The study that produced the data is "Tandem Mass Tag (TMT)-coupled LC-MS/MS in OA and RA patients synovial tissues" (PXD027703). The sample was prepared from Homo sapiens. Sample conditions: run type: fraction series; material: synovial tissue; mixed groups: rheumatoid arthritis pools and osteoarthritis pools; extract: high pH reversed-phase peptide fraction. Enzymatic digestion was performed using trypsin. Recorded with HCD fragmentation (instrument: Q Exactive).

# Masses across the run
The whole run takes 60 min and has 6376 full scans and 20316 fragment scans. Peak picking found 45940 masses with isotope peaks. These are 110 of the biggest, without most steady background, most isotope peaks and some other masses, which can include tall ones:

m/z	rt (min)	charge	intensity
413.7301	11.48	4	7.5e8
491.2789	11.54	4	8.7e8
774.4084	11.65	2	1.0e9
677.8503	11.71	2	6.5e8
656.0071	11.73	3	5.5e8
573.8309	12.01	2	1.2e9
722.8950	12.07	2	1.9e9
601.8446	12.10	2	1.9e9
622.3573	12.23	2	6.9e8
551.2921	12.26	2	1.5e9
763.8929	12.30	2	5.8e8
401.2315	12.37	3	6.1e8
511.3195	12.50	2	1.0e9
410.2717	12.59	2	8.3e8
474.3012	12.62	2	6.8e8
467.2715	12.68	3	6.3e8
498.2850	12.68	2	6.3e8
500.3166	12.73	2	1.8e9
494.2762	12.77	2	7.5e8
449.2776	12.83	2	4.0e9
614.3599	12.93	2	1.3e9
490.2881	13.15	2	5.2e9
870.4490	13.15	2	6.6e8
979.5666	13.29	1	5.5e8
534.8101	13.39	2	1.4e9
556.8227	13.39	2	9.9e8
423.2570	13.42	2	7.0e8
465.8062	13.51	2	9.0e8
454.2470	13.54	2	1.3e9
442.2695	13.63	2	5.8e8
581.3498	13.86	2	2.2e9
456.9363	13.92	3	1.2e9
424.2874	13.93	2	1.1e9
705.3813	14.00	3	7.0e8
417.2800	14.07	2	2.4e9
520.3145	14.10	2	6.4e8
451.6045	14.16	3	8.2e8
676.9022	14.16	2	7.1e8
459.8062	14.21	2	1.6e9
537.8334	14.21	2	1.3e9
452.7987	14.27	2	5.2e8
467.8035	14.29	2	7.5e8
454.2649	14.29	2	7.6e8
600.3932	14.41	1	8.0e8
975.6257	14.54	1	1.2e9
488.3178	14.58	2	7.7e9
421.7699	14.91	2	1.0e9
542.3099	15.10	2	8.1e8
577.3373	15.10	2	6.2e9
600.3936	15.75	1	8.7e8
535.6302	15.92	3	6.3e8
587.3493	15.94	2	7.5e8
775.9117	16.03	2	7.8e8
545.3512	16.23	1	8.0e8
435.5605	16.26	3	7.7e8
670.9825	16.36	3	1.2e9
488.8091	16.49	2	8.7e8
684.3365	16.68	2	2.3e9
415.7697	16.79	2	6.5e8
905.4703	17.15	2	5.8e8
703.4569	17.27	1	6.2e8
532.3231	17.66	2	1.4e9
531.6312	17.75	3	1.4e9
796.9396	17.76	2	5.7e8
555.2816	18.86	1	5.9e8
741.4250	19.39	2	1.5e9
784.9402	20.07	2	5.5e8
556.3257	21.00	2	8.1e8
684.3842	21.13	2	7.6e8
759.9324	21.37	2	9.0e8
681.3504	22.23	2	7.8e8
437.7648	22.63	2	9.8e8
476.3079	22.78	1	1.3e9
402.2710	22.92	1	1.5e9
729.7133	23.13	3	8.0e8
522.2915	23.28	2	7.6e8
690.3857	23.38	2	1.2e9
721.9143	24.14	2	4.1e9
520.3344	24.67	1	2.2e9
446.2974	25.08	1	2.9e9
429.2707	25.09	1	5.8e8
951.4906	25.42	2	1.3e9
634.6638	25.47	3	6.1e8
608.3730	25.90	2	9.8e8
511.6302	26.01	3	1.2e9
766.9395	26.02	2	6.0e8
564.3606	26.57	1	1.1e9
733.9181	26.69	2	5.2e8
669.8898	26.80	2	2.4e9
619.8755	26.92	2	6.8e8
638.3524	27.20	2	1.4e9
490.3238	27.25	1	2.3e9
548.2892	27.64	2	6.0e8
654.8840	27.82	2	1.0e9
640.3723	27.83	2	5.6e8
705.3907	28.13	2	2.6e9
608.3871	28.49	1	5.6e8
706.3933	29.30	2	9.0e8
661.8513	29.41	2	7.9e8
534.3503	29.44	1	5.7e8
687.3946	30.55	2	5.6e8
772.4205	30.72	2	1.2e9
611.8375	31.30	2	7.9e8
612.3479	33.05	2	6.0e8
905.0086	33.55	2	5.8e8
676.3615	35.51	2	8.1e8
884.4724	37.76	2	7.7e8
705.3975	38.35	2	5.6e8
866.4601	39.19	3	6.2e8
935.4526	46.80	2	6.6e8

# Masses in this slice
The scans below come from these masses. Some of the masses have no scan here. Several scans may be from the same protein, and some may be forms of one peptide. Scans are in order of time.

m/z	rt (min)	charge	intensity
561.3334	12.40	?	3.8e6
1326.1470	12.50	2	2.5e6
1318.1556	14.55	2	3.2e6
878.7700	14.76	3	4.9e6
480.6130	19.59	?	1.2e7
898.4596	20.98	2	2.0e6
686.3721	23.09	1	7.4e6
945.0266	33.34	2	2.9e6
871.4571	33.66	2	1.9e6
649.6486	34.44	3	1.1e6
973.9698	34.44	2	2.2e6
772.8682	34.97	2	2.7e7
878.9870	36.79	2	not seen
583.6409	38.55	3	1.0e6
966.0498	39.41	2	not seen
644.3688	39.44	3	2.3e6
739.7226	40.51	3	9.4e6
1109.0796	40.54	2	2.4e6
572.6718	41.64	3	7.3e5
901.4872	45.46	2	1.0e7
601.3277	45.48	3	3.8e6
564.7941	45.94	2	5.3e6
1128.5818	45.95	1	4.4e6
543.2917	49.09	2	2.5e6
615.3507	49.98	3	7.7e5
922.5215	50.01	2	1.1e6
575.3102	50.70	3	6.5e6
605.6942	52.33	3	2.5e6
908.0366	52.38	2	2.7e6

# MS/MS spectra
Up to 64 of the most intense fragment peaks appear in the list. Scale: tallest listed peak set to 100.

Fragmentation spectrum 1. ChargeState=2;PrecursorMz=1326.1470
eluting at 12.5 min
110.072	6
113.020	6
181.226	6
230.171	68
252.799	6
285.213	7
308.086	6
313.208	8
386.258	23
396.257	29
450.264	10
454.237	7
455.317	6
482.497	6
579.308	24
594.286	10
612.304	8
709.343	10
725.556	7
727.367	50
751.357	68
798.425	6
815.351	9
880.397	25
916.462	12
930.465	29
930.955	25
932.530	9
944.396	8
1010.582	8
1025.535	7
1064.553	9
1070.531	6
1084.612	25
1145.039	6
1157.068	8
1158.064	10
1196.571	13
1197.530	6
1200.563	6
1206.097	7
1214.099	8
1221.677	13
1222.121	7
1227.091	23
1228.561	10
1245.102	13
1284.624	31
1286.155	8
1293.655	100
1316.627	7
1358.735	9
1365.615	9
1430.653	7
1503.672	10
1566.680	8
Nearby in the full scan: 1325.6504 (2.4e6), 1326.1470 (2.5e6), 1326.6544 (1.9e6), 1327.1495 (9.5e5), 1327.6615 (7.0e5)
First choice: [TMT6plex]-M[Oxidation]HEGDEGPGHHHK[TMT6plex]PGLGEGTP with an M+1 precursor
Estimated confidence: 0.90
Other contenders: none close
Protein: Protein S100-A9 (S100A9, P06702)
Interpreted peaks: 110.072 -> Imm-H, 230.171 -> tag ion, 450.264 -> b2-CH4SO, 579.308 -> b3-CH4SO, 612.304 -> y7-H2O, 709.343 -> y8-H2O, 727.367 -> y8, 751.357 -> b5-CH4SO, 815.351 -> b5, 880.397 -> b6-CH4SO, 944.396 -> b6, 1084.612 -> y9, 1221.677 -> y10, 1316.627 -> prec-H2O(2+), 1358.735 -> y11, 1365.615 -> b11-CH4SO, 1566.680 -> b12

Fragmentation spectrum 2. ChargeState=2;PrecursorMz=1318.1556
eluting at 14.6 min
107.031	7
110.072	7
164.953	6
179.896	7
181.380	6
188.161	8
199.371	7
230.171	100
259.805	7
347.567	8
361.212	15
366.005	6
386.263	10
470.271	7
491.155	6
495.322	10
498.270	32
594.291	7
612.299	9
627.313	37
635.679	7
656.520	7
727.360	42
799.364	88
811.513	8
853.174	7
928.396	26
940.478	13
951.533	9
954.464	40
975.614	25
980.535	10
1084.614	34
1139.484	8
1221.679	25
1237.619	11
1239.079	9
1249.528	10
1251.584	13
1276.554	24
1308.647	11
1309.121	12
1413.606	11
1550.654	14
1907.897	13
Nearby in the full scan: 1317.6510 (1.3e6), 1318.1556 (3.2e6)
First choice: [TMT6plex]-MHEGDEGPGHHHK[TMT6plex]PGLGEGTP with an M+1 precursor
Estimated confidence: 0.99
Other contenders: none close
Protein: Protein S100-A9 (S100A9, P06702)
Interpreted peaks: 110.072 -> Imm-H, 230.171 -> tag ion, 361.212 -> b1, 470.271 -> a2, 495.322 -> HK[TMT6plex] internal, 498.270 -> b2, 612.299 -> y7-H2O, 627.313 -> b3, 727.360 -> y8, 799.364 -> b5, 928.396 -> b6, 954.464 -> b13(2+), 1084.614 -> y9, 1139.484 -> b9, 1221.679 -> y10, 1251.584 -> b20-NH3(2+), 1276.554 -> b10, 1308.647 -> prec-H2O(2+), 1309.121 -> prec-NH3(2+), 1413.606 -> b11, 1550.654 -> b12, 1907.897 -> b13

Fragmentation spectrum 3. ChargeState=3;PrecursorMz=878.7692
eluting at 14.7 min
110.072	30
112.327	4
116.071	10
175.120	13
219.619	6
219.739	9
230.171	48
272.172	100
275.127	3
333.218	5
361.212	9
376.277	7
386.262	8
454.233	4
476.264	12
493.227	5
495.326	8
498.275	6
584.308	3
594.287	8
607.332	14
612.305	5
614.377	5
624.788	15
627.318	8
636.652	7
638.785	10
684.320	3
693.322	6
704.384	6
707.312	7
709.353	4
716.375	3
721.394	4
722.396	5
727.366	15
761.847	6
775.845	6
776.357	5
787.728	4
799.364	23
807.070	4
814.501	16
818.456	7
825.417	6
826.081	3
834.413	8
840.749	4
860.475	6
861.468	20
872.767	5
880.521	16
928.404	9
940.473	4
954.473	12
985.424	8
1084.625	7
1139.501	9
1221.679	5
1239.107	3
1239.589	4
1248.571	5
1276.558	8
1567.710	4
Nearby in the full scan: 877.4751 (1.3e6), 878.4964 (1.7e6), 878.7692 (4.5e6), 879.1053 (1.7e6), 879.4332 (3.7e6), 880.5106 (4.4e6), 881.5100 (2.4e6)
First choice: [TMT6plex]-MHEGDEGPGHHHK[TMT6plex]PGLGEGTP
Estimated confidence: 0.99
Other contenders: none close
Protein: Protein S100-A9 (S100A9, P06702)
Interpreted peaks: 110.072 -> Imm-H, 116.071 -> y1, 230.171 -> tag ion, 333.218 -> a1, 361.212 -> b1, 454.233 -> PGLGE internal, 498.275 -> b2, 612.305 -> y7-H2O, 627.318 -> b3, 638.785 -> b10(2+), 707.312 -> b11(2+), 709.353 -> y8-H2O, 727.366 -> y8, 775.845 -> b12(2+), 799.364 -> b5, 872.767 -> prec-H2O(3+), 928.404 -> b6, 954.473 -> b13(2+), 985.424 -> b7, 1084.625 -> y9, 1139.501 -> b9, 1221.679 -> y10, 1248.571 -> a10, 1276.558 -> b10

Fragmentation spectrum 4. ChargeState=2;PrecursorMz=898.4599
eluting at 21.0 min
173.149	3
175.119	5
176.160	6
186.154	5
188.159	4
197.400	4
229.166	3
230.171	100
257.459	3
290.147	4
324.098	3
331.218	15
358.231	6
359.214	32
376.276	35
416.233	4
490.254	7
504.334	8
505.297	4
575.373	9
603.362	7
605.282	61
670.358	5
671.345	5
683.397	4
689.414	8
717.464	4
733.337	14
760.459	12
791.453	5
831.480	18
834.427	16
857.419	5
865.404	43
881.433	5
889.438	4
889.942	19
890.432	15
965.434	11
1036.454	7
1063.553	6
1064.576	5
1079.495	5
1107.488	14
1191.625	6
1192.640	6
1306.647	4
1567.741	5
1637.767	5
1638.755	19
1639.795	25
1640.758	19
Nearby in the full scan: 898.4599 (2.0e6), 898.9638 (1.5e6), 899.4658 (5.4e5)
First choice: [TMT6plex]-EMDQTMAANAQK[TMT6plex]
Estimated confidence: 0.99
Other contenders: none close
Protein: UMP-CMP kinase (CMPK1, P30085)
Interpreted peaks: 230.171 -> tag ion, 331.218 -> a1, 359.214 -> b1, 376.276 -> y1, 490.254 -> b2, 504.334 -> y2, 575.373 -> y3, 605.282 -> b3, 689.414 -> y4, 733.337 -> b4, 760.459 -> y5, 831.480 -> y6, 889.438 -> prec-H2O(2+), 889.942 -> prec-NH3(2+), 965.434 -> b6, 1036.454 -> b7, 1107.488 -> b8, 1191.625 -> y9, 1306.647 -> y10

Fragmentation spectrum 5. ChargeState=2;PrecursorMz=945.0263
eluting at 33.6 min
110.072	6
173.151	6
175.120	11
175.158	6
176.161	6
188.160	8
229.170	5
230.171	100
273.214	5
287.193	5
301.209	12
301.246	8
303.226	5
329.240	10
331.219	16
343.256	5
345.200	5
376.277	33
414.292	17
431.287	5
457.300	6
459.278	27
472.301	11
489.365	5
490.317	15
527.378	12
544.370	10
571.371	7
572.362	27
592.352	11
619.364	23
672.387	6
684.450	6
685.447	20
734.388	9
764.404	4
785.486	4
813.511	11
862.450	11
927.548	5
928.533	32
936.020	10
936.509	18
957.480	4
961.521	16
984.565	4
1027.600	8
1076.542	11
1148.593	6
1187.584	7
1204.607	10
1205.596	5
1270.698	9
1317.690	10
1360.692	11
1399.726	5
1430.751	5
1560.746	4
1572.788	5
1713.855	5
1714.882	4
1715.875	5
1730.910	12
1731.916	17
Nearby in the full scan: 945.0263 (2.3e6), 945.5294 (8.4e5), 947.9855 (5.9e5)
First choice: [TMT6plex]-TQLLQDVQDENK[TMT6plex]
Estimated confidence: 0.99
Other contenders: none close
Protein: Kinectin (KTN1, Q86UP2)
Interpreted peaks: 230.171 -> tag ion, 303.226 -> a1, 331.219 -> b1, 376.277 -> y1, 431.287 -> a2, 459.278 -> b2, 490.317 -> y2, 544.370 -> a3, 572.362 -> b3, 619.364 -> y3, 685.447 -> b4, 734.388 -> y4, 813.511 -> b5, 862.450 -> y5, 928.533 -> b6, 936.020 -> prec-H2O(2+), 936.509 -> prec-NH3(2+), 961.521 -> y6, 1027.600 -> b7, 1076.542 -> y7, 1187.584 -> y8-NH3, 1204.607 -> y8, 1270.698 -> b9, 1317.690 -> y9, 1399.726 -> b10

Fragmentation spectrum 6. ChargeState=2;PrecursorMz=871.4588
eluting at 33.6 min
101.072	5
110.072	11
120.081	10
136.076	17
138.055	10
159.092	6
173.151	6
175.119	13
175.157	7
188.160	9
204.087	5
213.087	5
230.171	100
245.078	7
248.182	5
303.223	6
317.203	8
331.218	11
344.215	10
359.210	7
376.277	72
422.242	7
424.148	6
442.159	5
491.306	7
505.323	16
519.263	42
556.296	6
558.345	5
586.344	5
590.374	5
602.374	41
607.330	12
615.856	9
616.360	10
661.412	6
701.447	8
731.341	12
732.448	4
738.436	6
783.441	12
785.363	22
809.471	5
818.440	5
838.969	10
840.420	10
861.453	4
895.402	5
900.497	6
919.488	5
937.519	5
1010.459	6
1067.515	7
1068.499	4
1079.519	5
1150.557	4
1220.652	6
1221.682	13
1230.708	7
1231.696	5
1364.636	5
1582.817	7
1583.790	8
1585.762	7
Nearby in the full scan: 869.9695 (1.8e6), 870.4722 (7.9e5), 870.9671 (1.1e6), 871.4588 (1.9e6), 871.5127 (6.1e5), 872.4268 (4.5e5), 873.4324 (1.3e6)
First choice: unidentified

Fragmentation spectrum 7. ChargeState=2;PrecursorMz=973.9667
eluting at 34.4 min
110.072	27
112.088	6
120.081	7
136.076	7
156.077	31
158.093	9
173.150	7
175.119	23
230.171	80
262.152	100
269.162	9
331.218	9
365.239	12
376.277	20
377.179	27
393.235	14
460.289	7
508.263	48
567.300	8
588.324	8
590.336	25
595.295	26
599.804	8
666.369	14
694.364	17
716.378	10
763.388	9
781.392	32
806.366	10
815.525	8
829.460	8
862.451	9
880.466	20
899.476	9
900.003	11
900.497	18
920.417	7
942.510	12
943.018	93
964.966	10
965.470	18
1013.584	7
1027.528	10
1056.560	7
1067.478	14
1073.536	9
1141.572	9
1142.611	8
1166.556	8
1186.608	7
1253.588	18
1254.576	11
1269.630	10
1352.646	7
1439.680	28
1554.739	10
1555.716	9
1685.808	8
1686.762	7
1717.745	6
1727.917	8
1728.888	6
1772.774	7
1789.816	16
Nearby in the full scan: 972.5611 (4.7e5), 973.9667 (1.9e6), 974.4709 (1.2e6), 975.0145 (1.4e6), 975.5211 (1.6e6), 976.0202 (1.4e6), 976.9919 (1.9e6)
First choice: [TMT6plex]-YDSVSVFNGAVSDDSR
Estimated confidence: 0.99
Other contenders: none close
Protein: Procollagen C-endopeptidase enhancer 1 (PCOLCE, Q15113)
Interpreted peaks: 112.088 -> Imm-R-NH3, 120.081 -> Imm-F, 136.076 -> Imm-Y, 158.093 -> y1-NH3, 175.119 -> y1, 230.171 -> tag ion, 262.152 -> y2, 365.239 -> a1, 377.179 -> y3, 393.235 -> b1, 508.263 -> b2, 567.300 -> a3, 595.295 -> b3, 666.369 -> a4, 694.364 -> b4, 763.388 -> b5-H2O, 781.392 -> b5, 806.366 -> y8, 862.451 -> b6-H2O, 880.466 -> b6, 920.417 -> y9, 964.966 -> prec-H2O(2+), 965.470 -> prec-H2O(2+) 13C, 1027.528 -> b7, 1067.478 -> y10, 1141.572 -> b8, 1166.556 -> y11, 1253.588 -> y12, 1269.630 -> b10, 1352.646 -> y13, 1439.680 -> y14, 1685.808 -> b14

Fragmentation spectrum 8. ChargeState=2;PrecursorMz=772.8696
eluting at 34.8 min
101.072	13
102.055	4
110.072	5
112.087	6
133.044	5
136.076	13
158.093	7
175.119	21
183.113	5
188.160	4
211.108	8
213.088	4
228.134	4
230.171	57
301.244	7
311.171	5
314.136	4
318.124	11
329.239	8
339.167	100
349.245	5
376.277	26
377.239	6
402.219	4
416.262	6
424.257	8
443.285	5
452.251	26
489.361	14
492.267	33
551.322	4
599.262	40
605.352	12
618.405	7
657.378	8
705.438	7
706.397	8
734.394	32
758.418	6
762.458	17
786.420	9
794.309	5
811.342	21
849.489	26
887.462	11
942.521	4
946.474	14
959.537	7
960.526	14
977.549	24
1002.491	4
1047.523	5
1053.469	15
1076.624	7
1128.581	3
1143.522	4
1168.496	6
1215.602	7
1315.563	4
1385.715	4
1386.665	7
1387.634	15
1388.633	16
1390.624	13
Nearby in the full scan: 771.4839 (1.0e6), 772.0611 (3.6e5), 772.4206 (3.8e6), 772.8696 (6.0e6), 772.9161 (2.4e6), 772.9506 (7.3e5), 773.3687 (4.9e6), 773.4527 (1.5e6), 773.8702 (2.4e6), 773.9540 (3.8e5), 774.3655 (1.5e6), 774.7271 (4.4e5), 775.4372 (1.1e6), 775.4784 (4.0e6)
First choice: [TMT6plex]-FDLEPDTYC[Carbamidomethyl]R
Estimated confidence: 0.99
Other contenders: none close
Protein: Procollagen C-endopeptidase enhancer 1 (PCOLCE, Q15113)
Interpreted peaks: 102.055 -> Imm-E, 112.087 -> Imm-R-NH3, 133.044 -> Imm-C(cam), 136.076 -> Imm-Y, 158.093 -> y1-NH3, 175.119 -> y1, 230.171 -> tag ion, 314.136 -> PDT internal, 318.124 -> y2-NH3, 349.245 -> a1, 377.239 -> b1, 492.267 -> b2, 599.262 -> y4, 605.352 -> b3, 706.397 -> a4, 734.394 -> b4, 794.309 -> y6-NH3, 811.342 -> y6, 946.474 -> b6, 1047.523 -> b7, 1053.469 -> y8, 1168.496 -> y9
Probably co-isolated: [TMT6plex]-VNVDEVGGEALGR, 2+, precursor 772.42. Ions: 416.262 -> y4, 443.285 -> b2, 657.378 -> b4, 758.418 -> y8, 786.420 -> b5, 887.462 -> y9, 1002.491 -> y10, 1128.581 -> b9, 1215.602 -> y12

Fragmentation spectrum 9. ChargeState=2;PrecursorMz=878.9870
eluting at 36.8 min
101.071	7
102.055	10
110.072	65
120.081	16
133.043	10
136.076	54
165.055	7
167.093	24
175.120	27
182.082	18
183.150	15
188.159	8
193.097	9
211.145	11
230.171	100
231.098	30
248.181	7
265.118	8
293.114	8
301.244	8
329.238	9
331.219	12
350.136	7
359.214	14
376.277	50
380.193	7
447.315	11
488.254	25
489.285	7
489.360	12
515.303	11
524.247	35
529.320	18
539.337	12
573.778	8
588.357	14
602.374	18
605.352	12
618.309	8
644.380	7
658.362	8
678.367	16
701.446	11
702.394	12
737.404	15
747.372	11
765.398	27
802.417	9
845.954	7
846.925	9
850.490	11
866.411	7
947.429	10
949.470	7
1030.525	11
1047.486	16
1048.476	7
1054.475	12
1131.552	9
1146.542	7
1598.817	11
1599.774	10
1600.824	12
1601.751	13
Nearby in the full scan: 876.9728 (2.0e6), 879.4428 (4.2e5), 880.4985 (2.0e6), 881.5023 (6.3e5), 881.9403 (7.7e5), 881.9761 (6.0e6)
First choice: [TMT6plex]-EQMEAEIAHLK[TMT6plex]
Estimated confidence: 0.99
Other contenders: none close
Protein: Kinectin (KTN1, Q86UP2)
Interpreted peaks: 101.071 -> Imm-Q, 102.055 -> Imm-E, 110.072 -> Imm-H, 230.171 -> tag ion, 331.219 -> a1, 359.214 -> b1, 376.277 -> y1, 489.360 -> y2, 618.309 -> b3, 947.429 -> b6, 1131.552 -> b8

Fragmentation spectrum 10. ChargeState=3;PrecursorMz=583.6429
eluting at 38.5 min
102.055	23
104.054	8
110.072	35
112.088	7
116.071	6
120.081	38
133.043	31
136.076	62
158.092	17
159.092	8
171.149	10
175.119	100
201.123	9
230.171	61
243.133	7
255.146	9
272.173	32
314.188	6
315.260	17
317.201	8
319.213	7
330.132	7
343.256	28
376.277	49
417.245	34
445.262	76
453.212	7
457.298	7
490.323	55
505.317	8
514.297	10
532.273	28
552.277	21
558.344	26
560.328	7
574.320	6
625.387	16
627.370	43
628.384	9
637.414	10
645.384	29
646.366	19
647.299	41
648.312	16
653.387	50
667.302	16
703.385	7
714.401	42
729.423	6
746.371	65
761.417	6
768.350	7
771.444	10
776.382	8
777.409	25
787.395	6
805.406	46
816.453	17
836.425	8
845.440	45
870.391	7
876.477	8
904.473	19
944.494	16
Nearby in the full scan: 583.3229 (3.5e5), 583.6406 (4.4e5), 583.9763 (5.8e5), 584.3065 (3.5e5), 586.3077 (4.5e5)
First choice: [TMT6plex]-SQLSC[Carbamidomethyl]VVVDDIER
Estimated confidence: 0.99
Other contenders: none close
Protein: Vesicle-fusing ATPase (NSF, P46459)
Interpreted peaks: 102.055 -> Imm-E, 112.088 -> Imm-R-NH3, 133.043 -> Imm-C(cam), 158.092 -> y1-NH3, 175.119 -> y1, 201.123 -> LS internal, 230.171 -> tag ion, 243.133 -> IE internal, 317.201 -> b1, 330.132 -> VDD internal, 417.245 -> y3, 445.262 -> b2, 532.273 -> y4, 558.344 -> b3, 627.370 -> b4-H2O, 645.384 -> b4, 647.299 -> y5, 746.371 -> y6, 777.409 -> a5, 787.395 -> b5-H2O, 805.406 -> b5, 845.440 -> y7, 876.477 -> a6, 904.473 -> b6, 944.494 -> y8

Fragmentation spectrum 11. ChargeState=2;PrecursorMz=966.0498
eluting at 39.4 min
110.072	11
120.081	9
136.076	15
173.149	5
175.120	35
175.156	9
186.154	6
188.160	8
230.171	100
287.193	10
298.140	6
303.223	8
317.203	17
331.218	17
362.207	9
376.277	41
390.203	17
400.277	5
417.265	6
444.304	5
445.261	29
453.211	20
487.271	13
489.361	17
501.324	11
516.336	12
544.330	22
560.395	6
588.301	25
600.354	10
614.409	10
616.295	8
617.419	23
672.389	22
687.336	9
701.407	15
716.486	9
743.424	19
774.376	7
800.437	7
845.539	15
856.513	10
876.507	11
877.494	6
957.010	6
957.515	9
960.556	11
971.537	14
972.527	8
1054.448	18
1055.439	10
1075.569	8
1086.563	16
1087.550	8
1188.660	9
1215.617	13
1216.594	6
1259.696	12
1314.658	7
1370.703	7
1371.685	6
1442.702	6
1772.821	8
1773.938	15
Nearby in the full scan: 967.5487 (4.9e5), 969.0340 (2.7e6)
First choice: [TMT6plex]-SQVQALDDEVGALK[TMT6plex]
Estimated confidence: 0.99
Other contenders: none close
Protein: Multimerin-2 (MMRN2, Q9H8L6)
Interpreted peaks: 230.171 -> tag ion, 317.203 -> b1, 376.277 -> y1, 417.265 -> a2, 445.261 -> b2, 489.361 -> y2, 516.336 -> a3, 544.330 -> b3, 560.395 -> y3, 617.419 -> y4, 672.389 -> b4, 716.486 -> y5, 743.424 -> b5, 845.539 -> y6, 856.513 -> b6, 960.556 -> y7, 971.537 -> b7, 1075.569 -> y8, 1086.563 -> b8, 1188.660 -> y9, 1215.617 -> b9, 1259.696 -> y10, 1314.658 -> b10, 1371.685 -> b11

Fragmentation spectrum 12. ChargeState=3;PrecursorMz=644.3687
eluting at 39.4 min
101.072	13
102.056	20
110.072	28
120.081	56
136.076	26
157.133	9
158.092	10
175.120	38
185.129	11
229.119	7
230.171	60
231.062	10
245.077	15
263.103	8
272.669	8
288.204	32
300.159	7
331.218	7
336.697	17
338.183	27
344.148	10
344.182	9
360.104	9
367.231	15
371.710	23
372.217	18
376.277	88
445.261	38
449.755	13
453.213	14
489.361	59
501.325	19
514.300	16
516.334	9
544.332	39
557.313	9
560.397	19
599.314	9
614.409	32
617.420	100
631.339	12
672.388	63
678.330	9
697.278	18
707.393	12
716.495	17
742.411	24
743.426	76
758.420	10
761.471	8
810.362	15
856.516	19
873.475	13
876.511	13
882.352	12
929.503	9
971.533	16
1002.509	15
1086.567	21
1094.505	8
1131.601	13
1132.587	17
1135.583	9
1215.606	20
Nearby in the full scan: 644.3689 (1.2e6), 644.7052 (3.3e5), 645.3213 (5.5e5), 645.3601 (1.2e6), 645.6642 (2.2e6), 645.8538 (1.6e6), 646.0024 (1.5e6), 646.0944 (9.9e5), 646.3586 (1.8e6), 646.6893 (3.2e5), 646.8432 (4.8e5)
Same neutral mass as scan 11, at another charge and at about the same time. Recurring here: that scan's b7, b8, b9, y1, y2, y3, y4 and y5.
First choice: [TMT6plex]-SQVQALDDEVGALK[TMT6plex]
Estimated confidence: 0.99
Other contenders: none close
Protein: Multimerin-2 (MMRN2, Q9H8L6)
Interpreted peaks: 101.072 -> Imm-Q, 102.056 -> Imm-E, 157.133 -> AL-CO internal, 185.129 -> AL internal, 229.119 -> LD internal, 230.171 -> tag ion, 231.062 -> DD internal, 245.077 -> DE internal, 300.159 -> ALD internal, 344.148 -> LDD internal, 360.104 -> DDE internal, 376.277 -> y1, 445.261 -> b2, 489.361 -> y2, 516.334 -> a3, 544.332 -> b3, 560.397 -> y3, 617.420 -> y4, 672.388 -> b4, 716.495 -> y5, 743.426 -> b5, 856.516 -> b6, 971.533 -> b7, 1086.567 -> b8, 1215.606 -> b9

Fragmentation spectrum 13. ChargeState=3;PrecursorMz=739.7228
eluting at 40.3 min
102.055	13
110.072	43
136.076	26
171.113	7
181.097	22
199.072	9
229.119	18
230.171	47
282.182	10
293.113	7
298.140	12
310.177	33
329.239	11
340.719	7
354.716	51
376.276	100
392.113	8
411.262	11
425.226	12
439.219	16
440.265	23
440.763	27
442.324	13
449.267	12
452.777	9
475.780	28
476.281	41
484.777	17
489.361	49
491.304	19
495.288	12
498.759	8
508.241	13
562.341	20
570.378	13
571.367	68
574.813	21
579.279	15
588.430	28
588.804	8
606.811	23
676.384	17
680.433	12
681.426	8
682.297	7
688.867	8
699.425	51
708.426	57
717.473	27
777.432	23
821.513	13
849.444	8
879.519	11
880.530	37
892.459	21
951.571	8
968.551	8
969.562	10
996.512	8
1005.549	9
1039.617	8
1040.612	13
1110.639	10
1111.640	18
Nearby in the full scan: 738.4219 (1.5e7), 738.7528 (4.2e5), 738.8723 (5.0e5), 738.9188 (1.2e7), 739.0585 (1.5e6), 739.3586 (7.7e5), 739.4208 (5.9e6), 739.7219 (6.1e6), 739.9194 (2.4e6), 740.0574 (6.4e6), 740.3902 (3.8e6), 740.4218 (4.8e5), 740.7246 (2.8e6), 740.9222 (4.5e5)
First choice: [TMT6plex]-VIEHIM[Oxidation]EDLDTNADK[TMT6plex]
Estimated confidence: 0.99
Other contenders: none close
Protein: Protein S100-A9 (S100A9, P06702)
Interpreted peaks: 102.055 -> Imm-E, 110.072 -> Imm-H, 230.171 -> tag ion, 329.239 -> b1, 354.716 -> b4(2+), 376.276 -> y1, 392.113 -> M[Oxidation]ED internal, 411.262 -> b5(2+), 442.324 -> b2, 484.777 -> b6(2+), 491.304 -> y2, 562.341 -> y3, 571.367 -> b3, 606.811 -> b8(2+), 676.384 -> y4, 680.433 -> a4, 708.426 -> b4, 777.432 -> y5, 821.513 -> b5, 892.459 -> y6, 968.551 -> b6, 969.562 -> b6 13C, 1005.549 -> y7

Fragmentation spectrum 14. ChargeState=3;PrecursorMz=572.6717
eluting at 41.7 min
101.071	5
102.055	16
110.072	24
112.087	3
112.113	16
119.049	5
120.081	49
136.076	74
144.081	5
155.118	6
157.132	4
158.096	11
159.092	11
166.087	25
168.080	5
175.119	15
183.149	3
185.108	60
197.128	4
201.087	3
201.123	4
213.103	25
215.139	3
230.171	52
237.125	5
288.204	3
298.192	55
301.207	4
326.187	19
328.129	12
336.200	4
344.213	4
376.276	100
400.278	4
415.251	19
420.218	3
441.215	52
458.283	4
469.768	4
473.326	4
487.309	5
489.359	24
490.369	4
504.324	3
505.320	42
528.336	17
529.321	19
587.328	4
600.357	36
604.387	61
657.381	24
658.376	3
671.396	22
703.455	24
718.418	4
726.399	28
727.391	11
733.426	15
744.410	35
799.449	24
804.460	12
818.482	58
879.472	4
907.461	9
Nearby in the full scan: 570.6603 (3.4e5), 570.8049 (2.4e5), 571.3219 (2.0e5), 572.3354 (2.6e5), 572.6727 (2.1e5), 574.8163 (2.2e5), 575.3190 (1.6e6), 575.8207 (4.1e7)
First choice: [TMT6plex]-AVEAAQLAEDLK[TMT6plex]
Estimated confidence: 0.99
Other contenders: none close
Protein: E3 ubiquitin-protein ligase BRE1B (RNF40, O75150)
Interpreted peaks: 101.071 -> Imm-Q, 102.055 -> Imm-E, 230.171 -> tag ion, 301.207 -> b1, 376.276 -> y1, 400.278 -> b2, 489.359 -> y2, 529.321 -> b3, 600.357 -> b4, 604.387 -> y3, 671.396 -> b5, 733.426 -> y4, 799.449 -> b6, 804.460 -> y5

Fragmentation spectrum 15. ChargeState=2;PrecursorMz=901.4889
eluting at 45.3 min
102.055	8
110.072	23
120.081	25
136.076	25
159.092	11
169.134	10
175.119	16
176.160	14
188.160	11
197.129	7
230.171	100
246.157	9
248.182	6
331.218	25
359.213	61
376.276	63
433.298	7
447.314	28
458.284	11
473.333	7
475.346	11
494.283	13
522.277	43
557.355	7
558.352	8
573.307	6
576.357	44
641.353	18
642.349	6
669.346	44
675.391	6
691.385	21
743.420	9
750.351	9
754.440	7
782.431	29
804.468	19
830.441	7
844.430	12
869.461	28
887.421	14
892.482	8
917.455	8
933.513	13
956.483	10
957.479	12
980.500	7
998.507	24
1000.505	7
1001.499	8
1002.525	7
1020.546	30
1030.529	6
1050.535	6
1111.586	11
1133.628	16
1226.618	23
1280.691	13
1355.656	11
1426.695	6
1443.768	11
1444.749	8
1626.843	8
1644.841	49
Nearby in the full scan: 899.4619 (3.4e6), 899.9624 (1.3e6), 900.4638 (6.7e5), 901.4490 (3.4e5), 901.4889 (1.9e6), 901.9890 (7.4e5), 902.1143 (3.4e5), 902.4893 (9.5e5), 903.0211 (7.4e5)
First choice: [TMT6plex]-EYFLSEIDEAK[TMT6plex]
Estimated confidence: 0.99
Other contenders: none close
Protein: Kelch-like protein 41 (KLHL41, O60662)
Interpreted peaks: 102.055 -> Imm-E, 120.081 -> Imm-F, 136.076 -> Imm-Y, 230.171 -> tag ion, 331.218 -> a1, 359.213 -> b1, 376.276 -> y1, 447.314 -> y2, 494.283 -> a2, 522.277 -> b2, 558.352 -> y3-H2O, 576.357 -> y3, 641.353 -> a3, 669.346 -> b3, 691.385 -> y4, 754.440 -> a4, 782.431 -> b4, 804.468 -> y5, 869.461 -> b5, 892.482 -> prec-H2O(2+), 933.513 -> y6, 980.500 -> b6-H2O, 998.507 -> b6, 1002.525 -> y7-H2O, 1020.546 -> y7, 1111.586 -> b7, 1133.628 -> y8, 1226.618 -> b8, 1280.691 -> y9, 1355.656 -> b9, 1426.695 -> b10, 1443.768 -> y10

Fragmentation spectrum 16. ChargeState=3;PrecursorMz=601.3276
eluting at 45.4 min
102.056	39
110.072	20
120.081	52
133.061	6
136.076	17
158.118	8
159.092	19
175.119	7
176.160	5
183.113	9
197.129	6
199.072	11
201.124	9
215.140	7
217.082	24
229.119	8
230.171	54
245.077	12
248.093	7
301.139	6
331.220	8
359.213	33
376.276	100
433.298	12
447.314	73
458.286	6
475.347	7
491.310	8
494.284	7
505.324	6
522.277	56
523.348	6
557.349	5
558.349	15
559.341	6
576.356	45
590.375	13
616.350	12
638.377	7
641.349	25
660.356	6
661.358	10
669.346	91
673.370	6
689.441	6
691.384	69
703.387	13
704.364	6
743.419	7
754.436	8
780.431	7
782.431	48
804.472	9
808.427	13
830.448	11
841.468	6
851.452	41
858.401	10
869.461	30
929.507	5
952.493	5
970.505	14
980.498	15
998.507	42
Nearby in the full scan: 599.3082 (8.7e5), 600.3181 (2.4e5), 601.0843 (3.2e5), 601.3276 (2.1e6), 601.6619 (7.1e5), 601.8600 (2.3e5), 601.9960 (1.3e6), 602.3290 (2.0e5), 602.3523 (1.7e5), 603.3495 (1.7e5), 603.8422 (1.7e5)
The same neutral mass as scan 15, in a different charge state and at about the same time. Shared peaks include scan 15's b4, b5, b6, y1, y2, y3, y4 and y5.
First choice: [TMT6plex]-EYFLSEIDEAK[TMT6plex]
Estimated confidence: 0.99
Other contenders: none close
Protein: Kelch-like protein 41 (KLHL41, O60662)
Interpreted peaks: 102.056 -> Imm-E, 120.081 -> Imm-F, 136.076 -> Imm-Y, 183.113 -> LS-H2O internal, 199.072 -> SE-H2O internal, 201.124 -> LS internal, 217.082 -> SE internal, 229.119 -> ID internal, 230.171 -> tag ion, 245.077 -> DE internal, 331.220 -> a1, 359.213 -> b1, 376.276 -> y1, 447.314 -> y2, 494.284 -> a2, 522.277 -> b2, 558.349 -> y3-H2O, 576.356 -> y3, 641.349 -> a3, 669.346 -> b3, 673.370 -> y4-H2O, 691.384 -> y4, 754.436 -> a4, 782.431 -> b4, 804.472 -> y5, 841.468 -> a5, 851.452 -> b5-H2O, 869.461 -> b5, 970.505 -> a6, 980.498 -> b6-H2O, 998.507 -> b6
Probably co-isolated: [TMT6plex]-EVVADSVWVDVK[TMT6plex], 3+, precursor 602.02. Ions: 475.347 -> y2, 557.349 -> b3, 590.375 -> y3, 689.441 -> y4, 743.419 -> b5, 830.448 -> b6

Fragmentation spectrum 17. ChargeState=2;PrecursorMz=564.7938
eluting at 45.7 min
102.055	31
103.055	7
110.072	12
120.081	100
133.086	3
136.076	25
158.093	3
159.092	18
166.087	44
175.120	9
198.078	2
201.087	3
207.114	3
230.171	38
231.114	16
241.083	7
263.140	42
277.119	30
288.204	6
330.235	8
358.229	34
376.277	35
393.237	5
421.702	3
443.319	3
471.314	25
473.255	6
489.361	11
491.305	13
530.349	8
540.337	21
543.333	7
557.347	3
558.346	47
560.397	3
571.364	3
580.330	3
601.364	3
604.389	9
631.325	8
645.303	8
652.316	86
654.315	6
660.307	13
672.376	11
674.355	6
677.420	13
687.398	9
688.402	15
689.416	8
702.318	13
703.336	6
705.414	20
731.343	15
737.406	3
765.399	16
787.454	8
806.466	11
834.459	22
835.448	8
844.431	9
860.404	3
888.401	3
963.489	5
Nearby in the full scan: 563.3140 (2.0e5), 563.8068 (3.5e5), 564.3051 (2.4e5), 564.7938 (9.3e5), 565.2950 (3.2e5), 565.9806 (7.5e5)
First choice: [TMT6plex]-QLSFEEF
Estimated confidence: 0.98
Other contenders: none close
Protein: Protein S100-A9 (S100A9, P06702)
Interpreted peaks: 102.055 -> Imm-E, 120.081 -> Imm-F, 166.087 -> y1, 230.171 -> tag ion, 277.119 -> y2-H2O, 330.235 -> a1, 358.229 -> b1, 443.319 -> a2, 471.314 -> b2, 530.349 -> a3, 540.337 -> b3-H2O, 558.346 -> b3, 677.420 -> a4, 687.398 -> b4-H2O, 705.414 -> b4, 806.466 -> a5, 834.459 -> b5

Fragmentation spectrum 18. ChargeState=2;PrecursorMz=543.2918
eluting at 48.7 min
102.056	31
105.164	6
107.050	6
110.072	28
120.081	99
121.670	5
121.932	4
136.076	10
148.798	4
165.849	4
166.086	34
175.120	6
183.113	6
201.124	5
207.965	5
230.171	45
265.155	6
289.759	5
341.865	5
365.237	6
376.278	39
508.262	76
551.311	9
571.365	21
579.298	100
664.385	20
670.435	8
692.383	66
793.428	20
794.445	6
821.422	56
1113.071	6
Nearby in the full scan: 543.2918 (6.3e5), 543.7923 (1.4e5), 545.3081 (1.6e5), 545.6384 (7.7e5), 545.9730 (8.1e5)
First choice: [TMT6plex]-YDALEVF
Estimated confidence: 0.95
Other contenders: none close
Protein: Procollagen C-endopeptidase enhancer 1 (PCOLCE, Q15113)
Interpreted peaks: 102.056 -> Imm-E, 120.081 -> Imm-F, 136.076 -> Imm-Y, 166.086 -> y1, 230.171 -> tag ion, 265.155 -> y2, 365.237 -> a1, 508.262 -> b2, 579.298 -> b3, 664.385 -> a4, 692.383 -> b4, 793.428 -> a5, 821.422 -> b5

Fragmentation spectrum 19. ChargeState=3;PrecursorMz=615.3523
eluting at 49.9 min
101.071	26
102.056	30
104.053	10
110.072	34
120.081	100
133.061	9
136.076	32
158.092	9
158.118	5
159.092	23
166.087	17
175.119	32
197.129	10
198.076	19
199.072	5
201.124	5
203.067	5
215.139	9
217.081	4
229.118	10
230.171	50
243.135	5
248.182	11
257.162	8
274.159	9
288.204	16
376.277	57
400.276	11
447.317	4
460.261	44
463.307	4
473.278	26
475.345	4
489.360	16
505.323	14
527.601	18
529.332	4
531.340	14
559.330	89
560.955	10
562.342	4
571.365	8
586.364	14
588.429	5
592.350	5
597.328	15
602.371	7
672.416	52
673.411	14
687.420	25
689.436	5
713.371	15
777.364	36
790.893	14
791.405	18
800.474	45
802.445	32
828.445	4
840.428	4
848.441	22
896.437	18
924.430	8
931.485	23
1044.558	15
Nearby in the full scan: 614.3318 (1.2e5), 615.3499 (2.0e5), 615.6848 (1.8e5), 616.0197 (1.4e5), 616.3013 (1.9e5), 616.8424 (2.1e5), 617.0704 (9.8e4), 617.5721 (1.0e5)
First choice: [TMT6plex]-TEVIQLEDTLAQVR
Estimated confidence: 0.99
Other contenders: none close
Protein: E3 ubiquitin-protein ligase BRE1B (RNF40, O75150) (or a close relative)
Interpreted peaks: 101.071 -> Imm-Q, 102.056 -> Imm-E, 158.092 -> y1-NH3, 175.119 -> y1, 230.171 -> tag ion, 257.162 -> y2-NH3, 460.261 -> b2, 531.340 -> a3, 559.330 -> b3, 586.364 -> y5, 672.416 -> b4, 687.420 -> y6, 800.474 -> b5, 802.445 -> y7, 931.485 -> y8

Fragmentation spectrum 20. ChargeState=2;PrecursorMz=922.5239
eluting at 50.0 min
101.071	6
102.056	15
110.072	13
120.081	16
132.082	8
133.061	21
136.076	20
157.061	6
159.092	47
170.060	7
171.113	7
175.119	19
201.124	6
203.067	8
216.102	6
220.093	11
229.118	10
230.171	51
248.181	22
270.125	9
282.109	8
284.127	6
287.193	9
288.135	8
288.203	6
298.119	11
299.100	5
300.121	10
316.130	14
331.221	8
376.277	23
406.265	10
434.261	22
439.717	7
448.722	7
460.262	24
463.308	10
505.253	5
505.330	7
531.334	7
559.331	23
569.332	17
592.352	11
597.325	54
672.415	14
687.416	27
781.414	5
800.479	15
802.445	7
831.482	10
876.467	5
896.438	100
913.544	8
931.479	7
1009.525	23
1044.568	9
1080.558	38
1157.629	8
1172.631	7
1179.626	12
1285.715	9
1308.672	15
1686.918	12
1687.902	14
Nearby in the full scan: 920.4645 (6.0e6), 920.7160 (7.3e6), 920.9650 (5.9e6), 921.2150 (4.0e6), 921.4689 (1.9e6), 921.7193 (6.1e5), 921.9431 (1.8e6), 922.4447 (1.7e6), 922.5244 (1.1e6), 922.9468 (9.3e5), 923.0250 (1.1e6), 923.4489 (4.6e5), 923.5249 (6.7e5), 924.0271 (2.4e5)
The same neutral mass as scan 19, at another charge and at about the same time. The peaks in common include scan 19's b2, b3, b4, b5, y1, y6, y7 and y8.
First choice: [TMT6plex]-TEVIQLEDTLAQVR
Estimated confidence: 0.99
Other contenders: none close
Protein: E3 ubiquitin-protein ligase BRE1B (RNF40, O75150) (or a close relative)
Interpreted peaks: 101.071 -> Imm-Q, 102.056 -> Imm-E, 175.119 -> y1, 230.171 -> tag ion, 331.221 -> b1, 460.262 -> b2, 531.334 -> a3, 559.331 -> b3, 672.415 -> b4, 687.416 -> y6, 800.479 -> b5, 802.445 -> y7, 931.479 -> y8, 1044.568 -> y9, 1157.629 -> b8, 1172.631 -> y10, 1285.715 -> y11

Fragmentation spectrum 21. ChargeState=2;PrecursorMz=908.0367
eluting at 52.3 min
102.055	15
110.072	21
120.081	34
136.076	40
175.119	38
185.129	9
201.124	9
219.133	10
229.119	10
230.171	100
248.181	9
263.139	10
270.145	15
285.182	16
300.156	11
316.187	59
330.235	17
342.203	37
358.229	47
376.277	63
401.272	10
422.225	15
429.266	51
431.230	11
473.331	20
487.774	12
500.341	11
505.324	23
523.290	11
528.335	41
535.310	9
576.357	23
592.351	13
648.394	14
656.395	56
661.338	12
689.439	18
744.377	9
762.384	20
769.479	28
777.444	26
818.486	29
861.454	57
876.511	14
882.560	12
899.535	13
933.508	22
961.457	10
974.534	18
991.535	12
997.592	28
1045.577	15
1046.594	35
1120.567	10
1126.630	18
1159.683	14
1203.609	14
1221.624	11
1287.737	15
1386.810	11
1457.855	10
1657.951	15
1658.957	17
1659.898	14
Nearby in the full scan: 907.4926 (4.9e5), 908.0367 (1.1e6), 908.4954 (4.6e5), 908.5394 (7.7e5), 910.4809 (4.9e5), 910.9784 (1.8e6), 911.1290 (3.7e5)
First choice: [TMT6plex]-QAVQILDELAEK[TMT6plex]
Estimated confidence: 0.99
Other contenders: none close
Protein: Endophilin-A2 (SH3GL1, Q99961)
Interpreted peaks: 102.055 -> Imm-E, 185.129 -> LA internal, 201.124 -> LD-CO internal, 229.119 -> LD internal, 230.171 -> tag ion, 330.235 -> a1, 342.203 -> ILD internal, 358.229 -> b1, 376.277 -> y1, 401.272 -> a2, 429.266 -> b2, 500.341 -> a3, 505.324 -> y2, 528.335 -> b3, 576.357 -> y3, 656.395 -> b4, 689.439 -> y4, 769.479 -> b5, 818.486 -> y5, 882.560 -> b6, 899.535 -> prec-NH3(2+), 933.508 -> y6, 997.592 -> b7, 1046.594 -> y7, 1126.630 -> b8, 1159.683 -> y8, 1287.737 -> y9, 1386.810 -> y10, 1457.855 -> y11

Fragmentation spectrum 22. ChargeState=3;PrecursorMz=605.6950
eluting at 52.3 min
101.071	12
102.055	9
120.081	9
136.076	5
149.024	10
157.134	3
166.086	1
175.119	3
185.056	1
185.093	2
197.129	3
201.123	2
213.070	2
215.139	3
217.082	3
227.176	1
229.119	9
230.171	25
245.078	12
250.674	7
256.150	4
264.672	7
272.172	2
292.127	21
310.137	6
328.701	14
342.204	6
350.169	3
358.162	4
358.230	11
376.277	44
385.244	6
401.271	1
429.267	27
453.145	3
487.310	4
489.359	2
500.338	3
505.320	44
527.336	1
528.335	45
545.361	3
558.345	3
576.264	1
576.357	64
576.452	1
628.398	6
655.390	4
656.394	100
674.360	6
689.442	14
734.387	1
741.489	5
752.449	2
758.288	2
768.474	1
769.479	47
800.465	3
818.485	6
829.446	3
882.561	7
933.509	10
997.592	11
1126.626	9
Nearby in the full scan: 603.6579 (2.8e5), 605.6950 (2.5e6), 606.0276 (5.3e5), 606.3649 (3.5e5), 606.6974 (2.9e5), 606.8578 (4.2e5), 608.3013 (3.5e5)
Same neutral mass as scan 21, in a different charge state and at about the same time. Recurring here: scan 21's b7, b8, y1, y2, y3, y4, y5 and y6.
First choice: [TMT6plex]-QAVQILDELAEK[TMT6plex]
Estimated confidence: 0.99
Other contenders: none close
Protein: Endophilin-A2 (SH3GL1, Q99961)
Interpreted peaks: 101.071 -> Imm-Q, 102.055 -> Imm-E, 201.123 -> LD-CO internal, 217.082 -> DE-CO internal, 227.176 -> IL internal, 229.119 -> LD internal, 230.171 -> tag ion, 245.078 -> DE internal, 342.204 -> ILD internal, 358.162 -> LDE internal, 358.230 -> b1, 376.277 -> y1, 401.271 -> a2, 429.267 -> b2, 487.310 -> y2-H2O, 500.338 -> a3, 505.320 -> y2, 528.335 -> b3, 558.345 -> y3-H2O, 576.357 -> y3, 628.398 -> a4, 656.394 -> b4, 689.442 -> y4, 752.449 -> b5-NH3, 769.479 -> b5, 818.485 -> y5, 882.561 -> b6, 933.509 -> y6, 997.592 -> b7, 1126.626 -> b8

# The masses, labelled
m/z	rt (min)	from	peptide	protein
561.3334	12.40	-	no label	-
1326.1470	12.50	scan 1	[TMT6plex]-M[Oxidation]HEGDEGPGHHHK[TMT6plex]PGLGEGTP with an M+1 precursor	S100A9
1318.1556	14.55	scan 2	[TMT6plex]-MHEGDEGPGHHHK[TMT6plex]PGLGEGTP with an M+1 precursor	S100A9
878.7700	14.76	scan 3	[TMT6plex]-MHEGDEGPGHHHK[TMT6plex]PGLGEGTP	S100A9
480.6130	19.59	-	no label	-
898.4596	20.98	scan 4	[TMT6plex]-EMDQTMAANAQK[TMT6plex]	CMPK1
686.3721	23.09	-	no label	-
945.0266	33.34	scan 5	[TMT6plex]-TQLLQDVQDENK[TMT6plex]	KTN1
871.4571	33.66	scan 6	no label	-
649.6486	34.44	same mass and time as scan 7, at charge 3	[TMT6plex]-YDSVSVFNGAVSDDSR	PCOLCE
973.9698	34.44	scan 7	[TMT6plex]-YDSVSVFNGAVSDDSR	PCOLCE
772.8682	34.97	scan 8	[TMT6plex]-FDLEPDTYC[Carbamidomethyl]R	PCOLCE
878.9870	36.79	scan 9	[TMT6plex]-EQMEAEIAHLK[TMT6plex]	KTN1
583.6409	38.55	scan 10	[TMT6plex]-SQLSC[Carbamidomethyl]VVVDDIER	NSF
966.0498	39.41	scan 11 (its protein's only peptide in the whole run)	[TMT6plex]-SQVQALDDEVGALK[TMT6plex]	MMRN2 (rests on one peptide)
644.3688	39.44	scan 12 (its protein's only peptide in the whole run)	[TMT6plex]-SQVQALDDEVGALK[TMT6plex]	MMRN2 (rests on one peptide)
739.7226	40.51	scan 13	[TMT6plex]-VIEHIM[Oxidation]EDLDTNADK[TMT6plex]	S100A9
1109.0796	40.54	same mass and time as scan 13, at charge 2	[TMT6plex]-VIEHIM[Oxidation]EDLDTNADK[TMT6plex]	S100A9
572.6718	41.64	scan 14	[TMT6plex]-AVEAAQLAEDLK[TMT6plex]	RNF40
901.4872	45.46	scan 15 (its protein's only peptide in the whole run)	[TMT6plex]-EYFLSEIDEAK[TMT6plex]	KLHL41 (rests on one peptide)
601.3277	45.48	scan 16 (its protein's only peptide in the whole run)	[TMT6plex]-EYFLSEIDEAK[TMT6plex]	KLHL41 (rests on one peptide)
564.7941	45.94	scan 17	[TMT6plex]-QLSFEEF	S100A9
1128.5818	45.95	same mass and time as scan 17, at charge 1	[TMT6plex]-QLSFEEF	S100A9
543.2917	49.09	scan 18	[TMT6plex]-YDALEVF	PCOLCE
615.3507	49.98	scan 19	[TMT6plex]-TEVIQLEDTLAQVR	RNF40 (or a close relative)
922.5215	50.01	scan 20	[TMT6plex]-TEVIQLEDTLAQVR	RNF40 (or a close relative)
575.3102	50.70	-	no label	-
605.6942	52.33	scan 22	[TMT6plex]-QAVQILDELAEK[TMT6plex]	SH3GL1
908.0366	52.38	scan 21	[TMT6plex]-QAVQILDELAEK[TMT6plex]	SH3GL1

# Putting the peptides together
- Scans 1, 2, 3, 13 and 17: 3 peptides of Protein S100-A9 (S100A9, P06702). These scans cover residues 58-79 and 94-114 of its 114 residues.
- Scans 5 and 9: 2 peptides of Kinectin (KTN1, Q86UP2). These scans cover residues 413-423 and 960-971 of its 1357 residues.
- Scans 7, 8 and 18: 3 peptides of Procollagen C-endopeptidase enhancer 1 (PCOLCE, Q15113). These scans cover residues 92-98 and 205-230 of its 449 residues.
- Scans 14, 19 and 20: 2 peptides of E3 ubiquitin-protein ligase BRE1B (RNF40, O75150). These scans cover residues 443-456 and 863-874 of its 1001 residues. 1 of the peptides could also come from a close relative.